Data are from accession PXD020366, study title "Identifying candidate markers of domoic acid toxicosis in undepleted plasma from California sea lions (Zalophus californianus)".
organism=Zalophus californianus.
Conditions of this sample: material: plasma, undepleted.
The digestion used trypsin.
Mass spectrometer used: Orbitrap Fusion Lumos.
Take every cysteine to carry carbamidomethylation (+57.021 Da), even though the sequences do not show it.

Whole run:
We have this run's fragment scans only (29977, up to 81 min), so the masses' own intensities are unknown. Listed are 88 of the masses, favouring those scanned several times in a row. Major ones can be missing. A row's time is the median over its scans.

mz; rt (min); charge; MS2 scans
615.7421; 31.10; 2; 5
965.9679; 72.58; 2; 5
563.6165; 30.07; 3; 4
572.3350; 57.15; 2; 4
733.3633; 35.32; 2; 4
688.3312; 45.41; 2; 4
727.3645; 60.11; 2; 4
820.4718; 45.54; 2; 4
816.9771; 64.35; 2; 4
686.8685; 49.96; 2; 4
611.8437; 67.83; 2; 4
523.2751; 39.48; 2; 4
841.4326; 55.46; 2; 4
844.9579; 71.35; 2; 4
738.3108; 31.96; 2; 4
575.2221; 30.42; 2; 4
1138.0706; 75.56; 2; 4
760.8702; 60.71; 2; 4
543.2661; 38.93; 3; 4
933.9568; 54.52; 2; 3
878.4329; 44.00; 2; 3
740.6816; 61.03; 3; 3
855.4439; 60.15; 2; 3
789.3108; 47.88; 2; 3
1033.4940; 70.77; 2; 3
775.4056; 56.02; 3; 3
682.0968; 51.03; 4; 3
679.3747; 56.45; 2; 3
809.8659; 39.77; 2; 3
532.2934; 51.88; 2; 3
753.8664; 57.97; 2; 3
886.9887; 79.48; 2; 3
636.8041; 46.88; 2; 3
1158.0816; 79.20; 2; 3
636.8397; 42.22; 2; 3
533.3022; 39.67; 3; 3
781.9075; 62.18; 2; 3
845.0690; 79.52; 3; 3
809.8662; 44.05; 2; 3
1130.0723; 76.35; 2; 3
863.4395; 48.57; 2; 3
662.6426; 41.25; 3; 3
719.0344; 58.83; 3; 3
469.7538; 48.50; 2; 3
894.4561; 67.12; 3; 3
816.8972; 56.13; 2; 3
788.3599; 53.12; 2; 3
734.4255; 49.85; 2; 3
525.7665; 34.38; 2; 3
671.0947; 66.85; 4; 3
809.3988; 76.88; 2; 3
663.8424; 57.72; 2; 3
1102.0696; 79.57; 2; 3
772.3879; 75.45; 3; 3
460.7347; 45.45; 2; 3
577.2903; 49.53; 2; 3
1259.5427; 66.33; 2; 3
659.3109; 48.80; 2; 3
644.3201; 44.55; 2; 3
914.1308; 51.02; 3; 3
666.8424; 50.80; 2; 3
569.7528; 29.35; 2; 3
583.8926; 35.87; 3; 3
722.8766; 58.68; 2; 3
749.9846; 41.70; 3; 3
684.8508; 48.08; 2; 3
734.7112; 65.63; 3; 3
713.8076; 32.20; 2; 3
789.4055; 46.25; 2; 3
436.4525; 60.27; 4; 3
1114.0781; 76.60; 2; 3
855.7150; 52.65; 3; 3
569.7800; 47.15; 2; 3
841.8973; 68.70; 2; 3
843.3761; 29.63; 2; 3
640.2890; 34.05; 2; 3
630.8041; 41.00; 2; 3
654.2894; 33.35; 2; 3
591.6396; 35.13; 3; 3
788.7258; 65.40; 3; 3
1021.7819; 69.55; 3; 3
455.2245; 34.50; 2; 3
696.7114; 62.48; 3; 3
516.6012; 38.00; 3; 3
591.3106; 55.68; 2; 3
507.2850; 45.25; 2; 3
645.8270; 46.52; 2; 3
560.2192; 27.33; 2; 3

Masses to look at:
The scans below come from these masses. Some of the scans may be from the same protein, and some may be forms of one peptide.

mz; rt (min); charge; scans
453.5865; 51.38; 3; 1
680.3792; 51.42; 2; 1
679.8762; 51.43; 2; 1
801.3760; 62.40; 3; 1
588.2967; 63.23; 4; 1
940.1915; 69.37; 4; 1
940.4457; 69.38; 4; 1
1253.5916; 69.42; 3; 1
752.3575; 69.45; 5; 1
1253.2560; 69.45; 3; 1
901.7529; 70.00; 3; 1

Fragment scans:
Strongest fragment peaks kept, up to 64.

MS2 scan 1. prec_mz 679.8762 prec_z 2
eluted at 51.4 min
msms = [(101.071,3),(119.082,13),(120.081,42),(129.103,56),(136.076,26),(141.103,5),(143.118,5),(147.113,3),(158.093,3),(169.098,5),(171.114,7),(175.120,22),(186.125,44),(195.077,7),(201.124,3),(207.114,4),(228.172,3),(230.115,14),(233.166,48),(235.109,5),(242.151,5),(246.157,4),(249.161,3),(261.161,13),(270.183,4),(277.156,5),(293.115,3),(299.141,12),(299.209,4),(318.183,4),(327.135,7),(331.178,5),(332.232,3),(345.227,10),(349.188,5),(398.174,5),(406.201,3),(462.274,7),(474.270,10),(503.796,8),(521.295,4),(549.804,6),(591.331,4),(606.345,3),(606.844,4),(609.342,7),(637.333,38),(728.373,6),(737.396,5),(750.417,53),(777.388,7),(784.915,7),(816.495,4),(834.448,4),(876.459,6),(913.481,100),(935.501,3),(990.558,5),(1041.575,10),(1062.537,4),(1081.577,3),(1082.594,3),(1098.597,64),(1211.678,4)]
Candidate sequences:
- FLGKYLYEVAR | 99%
Protein: Albumin (ALB, A0A6J2DJK1)
Annotated peaks: immonium F 120.081, immonium Y 136.076, int. LG-CO 143.118, y1-NH3 158.093, int. LG 171.114, y1 175.120, int. GK 186.125, a2 233.166, y2 246.157, int. YL-CO 249.161, b2 261.161, int. YL 277.156, int. YE 293.115, int. LGK 299.209, b3 318.183, y3 345.227, int. GKY 349.188, int. LYE 406.201, int. LGKY 462.274, y4 474.270, y8(2+) 521.295, y9(2+) 549.804, b5-H2O 591.331, y10(2+) 606.345, y10(2+) iso1 606.844, b5 609.342, y5 637.333, y6 750.417, y7 913.481, y8 1041.575, y9-NH3 1081.577, y9 1098.597, y10 1211.678

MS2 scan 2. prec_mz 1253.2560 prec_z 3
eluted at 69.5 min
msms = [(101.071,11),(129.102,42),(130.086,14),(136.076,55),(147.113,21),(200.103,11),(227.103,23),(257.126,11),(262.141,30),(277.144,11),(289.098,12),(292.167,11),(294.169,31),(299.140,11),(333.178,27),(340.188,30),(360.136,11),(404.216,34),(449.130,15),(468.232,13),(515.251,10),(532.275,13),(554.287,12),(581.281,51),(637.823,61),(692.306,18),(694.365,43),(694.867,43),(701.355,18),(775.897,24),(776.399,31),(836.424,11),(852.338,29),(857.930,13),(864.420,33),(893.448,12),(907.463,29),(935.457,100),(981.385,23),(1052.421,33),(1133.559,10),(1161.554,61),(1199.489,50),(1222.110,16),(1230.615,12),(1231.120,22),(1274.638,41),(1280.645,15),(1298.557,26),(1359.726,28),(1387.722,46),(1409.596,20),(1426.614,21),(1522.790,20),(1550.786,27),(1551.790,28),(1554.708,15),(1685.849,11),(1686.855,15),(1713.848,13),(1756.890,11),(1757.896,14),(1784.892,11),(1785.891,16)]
Candidate sequences:
- RHPYFYAPELLYYAQQYKQVFAECCQAADK | 99%
Protein: Albumin (ALB, A0A6J2DJK1)
Annotated peaks: immonium Q 101.071, y1-H2O 129.102, y1-NH3 130.086, immonium Y 136.076, y1 147.113, int. AQ 200.103, int. PE 227.103, int. QQ 257.126, y2 262.141, b2-NH3 277.144, int. CQ 289.098, int. YK 292.167, b2 294.169, y3 333.178, int. PEL 340.188, int. CQA 360.136, y4 404.216, int. CCQ 449.130, b7(2+) 468.232, y5-NH3 515.251, y5 532.275, b4 554.287, b9(2+) 581.281, b10(2+) 637.823, y6 692.306, b11(2+) 694.365, b11(2+) iso1 694.867, b5 701.355, b12(2+) 775.897, b12(2+) iso1 776.399, a6 836.424, y7 852.338, b6 864.420, a7 907.463, b7 935.457, y8 981.385, y9 1052.421, a9 1133.559, b9 1161.554, y10 1199.489, b19-NH3(2+) 1222.110, b19(2+) 1230.615, b19(2+) iso1 1231.120, b10 1274.638, y11 1298.557, a11 1359.726, b11 1387.722, y12-NH3 1409.596, y12 1426.614, a12 1522.790, b12 1550.786, b12 iso1 1551.790, y13 1554.708, a13 1685.849, a13 iso1 1686.855, b13 1713.848, a14 1756.890, a14 iso1 1757.896, b14 1784.892, b14 iso1 1785.891

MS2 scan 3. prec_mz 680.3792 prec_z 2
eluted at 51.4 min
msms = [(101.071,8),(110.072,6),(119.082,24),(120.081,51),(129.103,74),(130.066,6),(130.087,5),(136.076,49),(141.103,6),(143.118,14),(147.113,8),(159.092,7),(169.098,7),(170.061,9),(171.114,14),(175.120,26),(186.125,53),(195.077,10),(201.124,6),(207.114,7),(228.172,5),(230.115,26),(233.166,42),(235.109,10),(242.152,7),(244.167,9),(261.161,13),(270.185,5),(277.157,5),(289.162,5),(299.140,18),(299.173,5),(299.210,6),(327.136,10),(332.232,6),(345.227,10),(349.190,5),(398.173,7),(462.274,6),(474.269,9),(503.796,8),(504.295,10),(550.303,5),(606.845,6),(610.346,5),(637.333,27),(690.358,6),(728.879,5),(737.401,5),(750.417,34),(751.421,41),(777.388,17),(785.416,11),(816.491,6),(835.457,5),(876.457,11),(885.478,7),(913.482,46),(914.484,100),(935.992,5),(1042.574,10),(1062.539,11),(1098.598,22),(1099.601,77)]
Candidate sequences:
- FLGKYLYEVAR with an M+1 precursor | 99%
Protein: Albumin (ALB, A0A6J2DJK1)
Annotated peaks: immonium F 120.081, immonium Y 136.076, y1 175.120, a2 233.166, b2 261.161, int. LGK 299.210, y3 345.227, int. GKY 349.190, int. LGKY 462.274, y4 474.269, y5 637.333, y6 750.417, y6 iso1 751.421, y7 913.482, y7 iso1 914.484, y9 1098.598, y9 iso1 1099.601

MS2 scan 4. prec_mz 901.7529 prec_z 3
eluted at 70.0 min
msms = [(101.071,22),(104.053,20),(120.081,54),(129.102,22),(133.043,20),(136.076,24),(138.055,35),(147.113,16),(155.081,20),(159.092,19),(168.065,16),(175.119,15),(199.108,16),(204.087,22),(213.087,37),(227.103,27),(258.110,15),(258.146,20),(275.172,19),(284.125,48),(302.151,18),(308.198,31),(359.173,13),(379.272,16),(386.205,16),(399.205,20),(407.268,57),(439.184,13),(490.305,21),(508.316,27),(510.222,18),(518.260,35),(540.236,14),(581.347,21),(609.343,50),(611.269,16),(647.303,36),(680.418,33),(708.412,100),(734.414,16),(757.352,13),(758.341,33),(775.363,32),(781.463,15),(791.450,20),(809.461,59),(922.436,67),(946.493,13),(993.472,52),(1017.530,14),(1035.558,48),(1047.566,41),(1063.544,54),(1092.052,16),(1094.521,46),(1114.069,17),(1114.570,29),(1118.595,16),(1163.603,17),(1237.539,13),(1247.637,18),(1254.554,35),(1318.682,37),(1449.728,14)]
Candidate sequences:
- PGFPPLVTPEPDAMCTAFQENEQK | 99%
Protein: Albumin (ALB, A0A6J2DJK1)
Annotated peaks: immonium Q 101.071, immonium M 104.053, immonium F 120.081, y1-H2O 129.102, immonium C(cam) 133.043, y1 147.113, b2 155.081, int. TP 199.108, int. PD 213.087, int. PE 227.103, int. QE 258.110, y2-NH3 258.146, y2 275.172, int. PDA 284.125, b3 302.151, int. PPL 308.198, y3-H2O 386.205, b4 399.205, int. PPLV 407.268, int. PEPD 439.184, int. PPLVT 508.316, int. PEPDA 510.222, y4 518.260, a6 581.347, b6 609.343, y5 647.303, a7 680.418, b7 708.412, y6-H2O 757.352, y6-NH3 758.341, y6 775.363, a8 781.463, b8-H2O 791.450, b8 809.461, y7 922.436, y8 993.472, b10 1035.558, y9 1094.521, y10-NH3 1237.539, b12 1247.637, y10 1254.554, b13 1318.682, b14 1449.728

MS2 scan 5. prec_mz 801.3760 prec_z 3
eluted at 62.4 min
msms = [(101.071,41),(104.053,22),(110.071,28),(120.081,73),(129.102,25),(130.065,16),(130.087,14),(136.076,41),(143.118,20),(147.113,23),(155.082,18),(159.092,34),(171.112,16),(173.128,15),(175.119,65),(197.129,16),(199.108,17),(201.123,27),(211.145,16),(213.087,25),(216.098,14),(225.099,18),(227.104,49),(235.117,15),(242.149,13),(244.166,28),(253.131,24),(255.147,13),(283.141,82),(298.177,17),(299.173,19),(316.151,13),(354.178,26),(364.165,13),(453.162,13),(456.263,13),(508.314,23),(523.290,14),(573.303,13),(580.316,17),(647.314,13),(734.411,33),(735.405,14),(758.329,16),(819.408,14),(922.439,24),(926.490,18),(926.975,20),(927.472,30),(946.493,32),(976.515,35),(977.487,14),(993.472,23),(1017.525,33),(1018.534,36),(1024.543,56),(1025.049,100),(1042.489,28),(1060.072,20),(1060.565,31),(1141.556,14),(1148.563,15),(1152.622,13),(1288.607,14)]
Against scan 4, this peptide measures about 301.13 Da lighter. The peaks in common include scan 4's y1, y7 and y8. Shifted by that mass: scan 4's b10 to 734.411 (b7 here), b12 to 946.493 (b9 here).
Candidate sequences:
- PPLVTPEPDAMCTAFQENEQK | 85%
- something else | 15%
Protein: Albumin (ALB, A0A6J2DJK1)
Annotated peaks: immonium Q 101.071, immonium M 104.053, immonium F 120.081, y1-H2O 129.102, y1-NH3 130.087, y1 147.113, int. VTP 298.177, b5 508.314, b7 734.411, y6-NH3 758.329, y7 922.439, b9 946.493, y8 993.472, b10 1017.525, b10 iso1 1018.534, b11 1148.563

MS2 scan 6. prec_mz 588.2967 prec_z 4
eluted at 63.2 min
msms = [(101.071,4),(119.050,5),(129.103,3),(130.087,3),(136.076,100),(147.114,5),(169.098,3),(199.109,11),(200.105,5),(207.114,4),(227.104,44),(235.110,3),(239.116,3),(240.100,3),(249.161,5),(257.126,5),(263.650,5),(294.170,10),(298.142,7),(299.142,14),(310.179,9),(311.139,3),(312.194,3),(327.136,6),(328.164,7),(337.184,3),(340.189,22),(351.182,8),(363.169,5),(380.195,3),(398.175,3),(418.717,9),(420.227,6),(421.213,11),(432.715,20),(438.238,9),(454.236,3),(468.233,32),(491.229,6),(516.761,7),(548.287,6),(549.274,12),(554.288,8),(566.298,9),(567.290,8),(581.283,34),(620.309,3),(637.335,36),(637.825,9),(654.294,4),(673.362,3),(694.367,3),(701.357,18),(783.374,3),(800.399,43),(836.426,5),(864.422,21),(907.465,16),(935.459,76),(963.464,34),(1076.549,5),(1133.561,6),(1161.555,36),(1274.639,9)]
Relative to scan 2, this peptide measures about 1407.59 Da lighter. Recurring here: scan 2's b7, b7(2+), b9, b9(2+), b10, b10(2+), b11(2+) and y1.
Candidate sequences:
- RHPYFYAPELLYYAQQYK | 99%
Protein: Albumin (ALB, A0A6J2DJK1)
Annotated peaks: immonium Q 101.071, y1-H2O 129.103, y1-NH3 130.087, immonium Y 136.076, y1 147.114, int. AP 169.098, int. PE-CO 199.109, int. AQ 200.105, int. YA-CO 207.114, int. PE 227.104, int. YA 235.110, int. QQ 257.126, b2 294.170, int. APE 298.142, int. YY-CO 299.142, y2 310.179, int. YF 311.139, int. YY 327.136, int. AQQ 328.164, int. PEL 340.189, b5(2+) 351.182, int. YAQ 363.169, int. YYA 398.175, y3-H2O 420.227, y3-NH3 421.213, b6(2+) 432.715, y3 438.238, b7(2+) 468.233, int. YAQQ 491.229, b8(2+) 516.761, y4-H2O 548.287, y4-NH3 549.274, b4 554.288, y4 566.298, b9(2+) 581.283, y5-NH3 620.309, y5 637.335, b10(2+) 637.825, a5 673.362, b11(2+) 694.367, b5 701.357, y6-NH3 783.374, y6 800.399, a6 836.426, b6 864.422, a7 907.465, b7 935.459, y7 963.464, y8 1076.549, a9 1133.561, b9 1161.555, b10 1274.639

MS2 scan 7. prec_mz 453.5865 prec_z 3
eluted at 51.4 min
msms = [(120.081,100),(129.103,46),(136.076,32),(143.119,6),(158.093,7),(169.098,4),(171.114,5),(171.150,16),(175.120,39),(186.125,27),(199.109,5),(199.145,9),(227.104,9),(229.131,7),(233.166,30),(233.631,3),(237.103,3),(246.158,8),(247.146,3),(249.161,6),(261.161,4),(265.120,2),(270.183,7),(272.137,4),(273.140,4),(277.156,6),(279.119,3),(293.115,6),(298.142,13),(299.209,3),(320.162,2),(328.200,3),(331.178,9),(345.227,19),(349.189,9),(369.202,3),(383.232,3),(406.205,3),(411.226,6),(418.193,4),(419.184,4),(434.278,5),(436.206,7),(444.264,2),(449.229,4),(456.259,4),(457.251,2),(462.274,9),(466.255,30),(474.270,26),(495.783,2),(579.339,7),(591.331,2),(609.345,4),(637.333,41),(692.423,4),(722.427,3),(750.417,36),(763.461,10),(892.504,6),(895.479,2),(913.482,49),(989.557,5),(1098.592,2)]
Same neutral mass as scan 1, at another charge and at about the same time. The peaks in common include scan 1's y1, y2, y3, y4, y5, y6, y7 and y9.
Candidate sequences:
- FLGKYLYEVAR | 99%
Protein: Albumin (ALB, A0A6J2DJK1)
Annotated peaks: immonium F 120.081, immonium Y 136.076, int. LG-CO 143.119, y1-NH3 158.093, int. LG 171.114, y1 175.120, int. GK 186.125, y2-NH3 229.131, a2 233.166, y2 246.158, int. YL-CO 249.161, b2 261.161, int. YE-CO 265.120, int. YL 277.156, int. YE 293.115, int. LGK 299.209, y3-NH3 328.200, y3 345.227, int. GKY 349.189, y4-H2O 456.259, int. LGKY 462.274, y4 474.270, b5-H2O 591.331, b5 609.345, y5 637.333, b6 722.427, y6 750.417, y7-H2O 895.479, y7 913.482, y9 1098.592

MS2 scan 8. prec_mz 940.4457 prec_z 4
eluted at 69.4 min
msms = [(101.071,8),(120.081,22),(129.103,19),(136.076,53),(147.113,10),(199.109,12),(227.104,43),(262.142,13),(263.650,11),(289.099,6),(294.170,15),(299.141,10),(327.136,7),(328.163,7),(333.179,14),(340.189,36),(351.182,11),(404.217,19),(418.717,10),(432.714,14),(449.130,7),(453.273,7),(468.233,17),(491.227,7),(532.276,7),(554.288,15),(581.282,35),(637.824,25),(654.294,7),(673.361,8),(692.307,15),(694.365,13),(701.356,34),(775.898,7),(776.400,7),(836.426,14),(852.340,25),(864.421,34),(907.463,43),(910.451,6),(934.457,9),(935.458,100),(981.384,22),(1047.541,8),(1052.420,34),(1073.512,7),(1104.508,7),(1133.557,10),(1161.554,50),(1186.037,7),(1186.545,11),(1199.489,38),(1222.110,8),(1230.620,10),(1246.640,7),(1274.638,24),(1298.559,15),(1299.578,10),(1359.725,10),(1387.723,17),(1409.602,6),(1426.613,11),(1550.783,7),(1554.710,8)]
Candidate sequences:
- RHPYFYAPELLYYAQQYKQVFAECCQAADK with an M+1 precursor | 99%
Protein: Albumin (ALB, A0A6J2DJK1)
Annotated peaks: immonium Q 101.071, immonium F 120.081, y1-H2O 129.103, immonium Y 136.076, y1 147.113, int. PE-CO 199.109, int. PE 227.104, y2 262.142, int. CQ 289.099, b2 294.170, int. YY-CO 299.141, int. YY 327.136, int. AQQ 328.163, y3 333.179, int. PEL 340.189, b5(2+) 351.182, y4 404.217, b6(2+) 432.714, int. CCQ 449.130, int. PELL 453.273, b7(2+) 468.233, int. YAQQ 491.227, y5 532.276, b4 554.288, b9(2+) 581.282, b10(2+) 637.824, a5 673.361, y6 692.307, b11(2+) 694.365, b5 701.356, b12(2+) 775.898, b12(2+) iso1 776.400, a6 836.426, y7 852.340, b6 864.421, a7 907.463, b7 935.458, y8 981.384, y9 1052.420, y18(2+) 1104.508, a9 1133.557, b9 1161.554, y19(2+) 1186.037, y19(2+) iso1 1186.545, y10 1199.489, b19-NH3(2+) 1222.110, b19(2+) 1230.620, a10 1246.640, b10 1274.638, y11 1298.559, a11 1359.725, b11 1387.723, y12-NH3 1409.602, y12 1426.613, b12 1550.783, y13 1554.710

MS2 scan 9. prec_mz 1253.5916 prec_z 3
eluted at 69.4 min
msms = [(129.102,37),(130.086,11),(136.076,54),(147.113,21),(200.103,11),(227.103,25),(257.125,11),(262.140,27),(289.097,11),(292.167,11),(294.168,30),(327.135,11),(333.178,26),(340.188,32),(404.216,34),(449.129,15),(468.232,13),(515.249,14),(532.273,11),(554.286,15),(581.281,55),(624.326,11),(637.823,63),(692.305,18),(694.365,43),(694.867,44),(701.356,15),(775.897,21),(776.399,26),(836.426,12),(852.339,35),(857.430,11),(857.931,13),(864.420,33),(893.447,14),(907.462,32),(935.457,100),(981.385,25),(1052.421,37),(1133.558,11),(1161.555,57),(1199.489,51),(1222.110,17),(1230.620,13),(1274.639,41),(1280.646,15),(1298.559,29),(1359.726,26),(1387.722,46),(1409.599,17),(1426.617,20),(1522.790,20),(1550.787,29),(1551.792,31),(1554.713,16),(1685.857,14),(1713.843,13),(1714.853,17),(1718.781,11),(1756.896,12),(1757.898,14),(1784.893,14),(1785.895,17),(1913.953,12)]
Candidate sequences:
- RHPYFYAPELLYYAQQYKQVFAECCQAADK with an M+1 precursor | 98%
Protein: Albumin (ALB, A0A6J2DJK1)
Annotated peaks: y1-H2O 129.102, y1-NH3 130.086, immonium Y 136.076, y1 147.113, int. AQ 200.103, int. PE 227.103, int. QQ 257.125, y2 262.140, int. CQ 289.097, int. YK 292.167, b2 294.168, int. YY 327.135, y3 333.178, int. PEL 340.188, y4 404.216, int. CCQ 449.129, b7(2+) 468.232, y5-NH3 515.249, y5 532.273, b4 554.286, b9(2+) 581.281, b10(2+) 637.823, y6 692.305, b11(2+) 694.365, b11(2+) iso1 694.867, b5 701.356, b12(2+) 775.897, b12(2+) iso1 776.399, a6 836.426, y7 852.339, b13(2+) 857.430, b13(2+) iso1 857.931, b6 864.420, a7 907.462, b7 935.457, y8 981.385, y9 1052.421, a9 1133.558, b9 1161.555, y10 1199.489, b19-NH3(2+) 1222.110, b19(2+) 1230.620, b10 1274.639, y11 1298.559, a11 1359.726, b11 1387.722, y12-NH3 1409.599, y12 1426.617, a12 1522.790, b12 1550.787, b12 iso1 1551.792, y13 1554.713, a13 1685.857, b13 1713.843, b13 iso1 1714.853, a14 1756.896, a14 iso1 1757.898, b14 1784.893, b14 iso1 1785.895

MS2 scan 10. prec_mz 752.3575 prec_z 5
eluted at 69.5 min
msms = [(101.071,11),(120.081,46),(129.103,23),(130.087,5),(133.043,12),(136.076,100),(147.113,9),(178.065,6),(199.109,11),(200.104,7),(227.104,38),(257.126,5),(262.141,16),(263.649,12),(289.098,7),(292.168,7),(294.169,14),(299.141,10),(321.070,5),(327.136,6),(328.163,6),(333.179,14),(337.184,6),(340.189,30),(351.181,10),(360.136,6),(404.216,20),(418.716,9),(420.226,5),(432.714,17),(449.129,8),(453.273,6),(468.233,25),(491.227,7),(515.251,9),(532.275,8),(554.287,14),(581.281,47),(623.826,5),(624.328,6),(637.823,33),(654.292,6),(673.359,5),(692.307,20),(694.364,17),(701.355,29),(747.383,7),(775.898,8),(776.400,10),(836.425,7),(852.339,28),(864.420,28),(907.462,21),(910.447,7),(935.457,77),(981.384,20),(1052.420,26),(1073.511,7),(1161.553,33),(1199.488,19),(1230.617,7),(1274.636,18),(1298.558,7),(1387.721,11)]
The same neutral mass as scan 2, in a different charge state and at about the same time. Recurring here: scan 2's y4, y5, y6, y7, y8, y9, y10 and y11.
Candidate sequences:
- RHPYFYAPELLYYAQQYKQVFAECCQAADK | 99%
Protein: Albumin (ALB, A0A6J2DJK1)
Annotated peaks: immonium Q 101.071, immonium F 120.081, y1-H2O 129.103, y1-NH3 130.087, immonium C(cam) 133.043, immonium Y 136.076, y1 147.113, int. PE-CO 199.109, int. AQ 200.104, int. PE 227.104, int. QQ 257.126, y2 262.141, int. CQ 289.098, int. YK 292.168, b2 294.169, int. YY-CO 299.141, int. CC 321.070, int. YY 327.136, int. AQQ 328.163, y3 333.179, int. PEL 340.189, b5(2+) 351.181, int. CQA 360.136, y4 404.216, int. QYK 420.226, b6(2+) 432.714, int. CCQ 449.129, int. PELL 453.273, b7(2+) 468.233, int. YAQQ 491.227, y5-NH3 515.251, y5 532.275, b4 554.287, b9(2+) 581.281, b10(2+) 637.823, a5 673.359, y6 692.307, b11(2+) 694.364, b5 701.355, b12(2+) 775.898, b12(2+) iso1 776.400, a6 836.425, y7 852.339, b6 864.420, a7 907.462, b7 935.457, y8 981.384, y9 1052.420, b9 1161.553, y10 1199.488, b19(2+) 1230.617, b10 1274.636, y11 1298.558, b11 1387.721

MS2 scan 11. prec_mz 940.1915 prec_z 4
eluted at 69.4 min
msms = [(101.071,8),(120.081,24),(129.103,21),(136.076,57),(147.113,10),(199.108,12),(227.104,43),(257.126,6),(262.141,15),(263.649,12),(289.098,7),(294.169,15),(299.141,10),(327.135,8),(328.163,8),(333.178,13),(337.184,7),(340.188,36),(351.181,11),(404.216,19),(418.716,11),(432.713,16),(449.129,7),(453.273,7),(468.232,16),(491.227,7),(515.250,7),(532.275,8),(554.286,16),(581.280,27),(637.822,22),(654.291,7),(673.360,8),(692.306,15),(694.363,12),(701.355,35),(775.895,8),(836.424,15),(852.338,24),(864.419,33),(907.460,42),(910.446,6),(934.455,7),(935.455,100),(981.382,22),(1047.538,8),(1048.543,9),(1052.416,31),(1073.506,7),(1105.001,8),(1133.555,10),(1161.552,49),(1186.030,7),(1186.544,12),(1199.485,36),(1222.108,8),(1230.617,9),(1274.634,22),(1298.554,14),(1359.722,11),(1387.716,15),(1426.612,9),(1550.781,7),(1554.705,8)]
The same neutral mass as scan 2, in a different charge state and at about the same time. Recurring here: scan 2's y6, y7, y8, y9, y10, y11, y12 and y13.
Candidate sequences:
- RHPYFYAPELLYYAQQYKQVFAECCQAADK | 99%
Protein: Albumin (ALB, A0A6J2DJK1)
Annotated peaks: immonium Q 101.071, immonium F 120.081, y1-H2O 129.103, immonium Y 136.076, y1 147.113, int. PE-CO 199.108, int. PE 227.104, int. QQ 257.126, y2 262.141, int. CQ 289.098, b2 294.169, int. YY-CO 299.141, int. YY 327.135, int. AQQ 328.163, y3 333.178, int. PEL 340.188, b5(2+) 351.181, y4 404.216, b6(2+) 432.713, int. CCQ 449.129, int. PELL 453.273, b7(2+) 468.232, int. YAQQ 491.227, y5-NH3 515.250, y5 532.275, b4 554.286, b9(2+) 581.280, b10(2+) 637.822, a5 673.360, y6 692.306, b11(2+) 694.363, b5 701.355, b12(2+) 775.895, a6 836.424, y7 852.338, b6 864.419, a7 907.460, b7 935.455, y8 981.382, y9 1052.416, a9 1133.555, b9 1161.552, y19(2+) 1186.030, y10 1199.485, b19-NH3(2+) 1222.108, b19(2+) 1230.617, b10 1274.634, y11 1298.554, a11 1359.722, b11 1387.716, y12 1426.612, b12 1550.781, y13 1554.705

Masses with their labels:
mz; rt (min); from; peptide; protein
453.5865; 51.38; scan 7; FLGKYLYEVAR; ALB
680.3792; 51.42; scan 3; FLGKYLYEVAR with an M+1 precursor; ALB
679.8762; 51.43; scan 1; FLGKYLYEVAR; ALB
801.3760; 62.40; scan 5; PPLVTPEPDAMCTAFQENEQK; ALB
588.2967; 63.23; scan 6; RHPYFYAPELLYYAQQYK; ALB
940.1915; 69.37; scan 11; RHPYFYAPELLYYAQQYKQVFAECCQAADK; ALB
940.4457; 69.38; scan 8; RHPYFYAPELLYYAQQYKQVFAECCQAADK with an M+1 precursor; ALB
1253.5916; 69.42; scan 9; RHPYFYAPELLYYAQQYKQVFAECCQAADK with an M+1 precursor; ALB
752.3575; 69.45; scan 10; RHPYFYAPELLYYAQQYKQVFAECCQAADK; ALB
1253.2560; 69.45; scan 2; RHPYFYAPELLYYAQQYKQVFAECCQAADK; ALB
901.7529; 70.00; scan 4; PGFPPLVTPEPDAMCTAFQENEQK; ALB

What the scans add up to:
- Scans 1, 2, 3, 4, 5, 6, 7, 8, 9, 10 and 11: 5 peptides of Albumin (ALB, A0A6J2DJK1). These scans cover residues 134-198 of its 608 residues.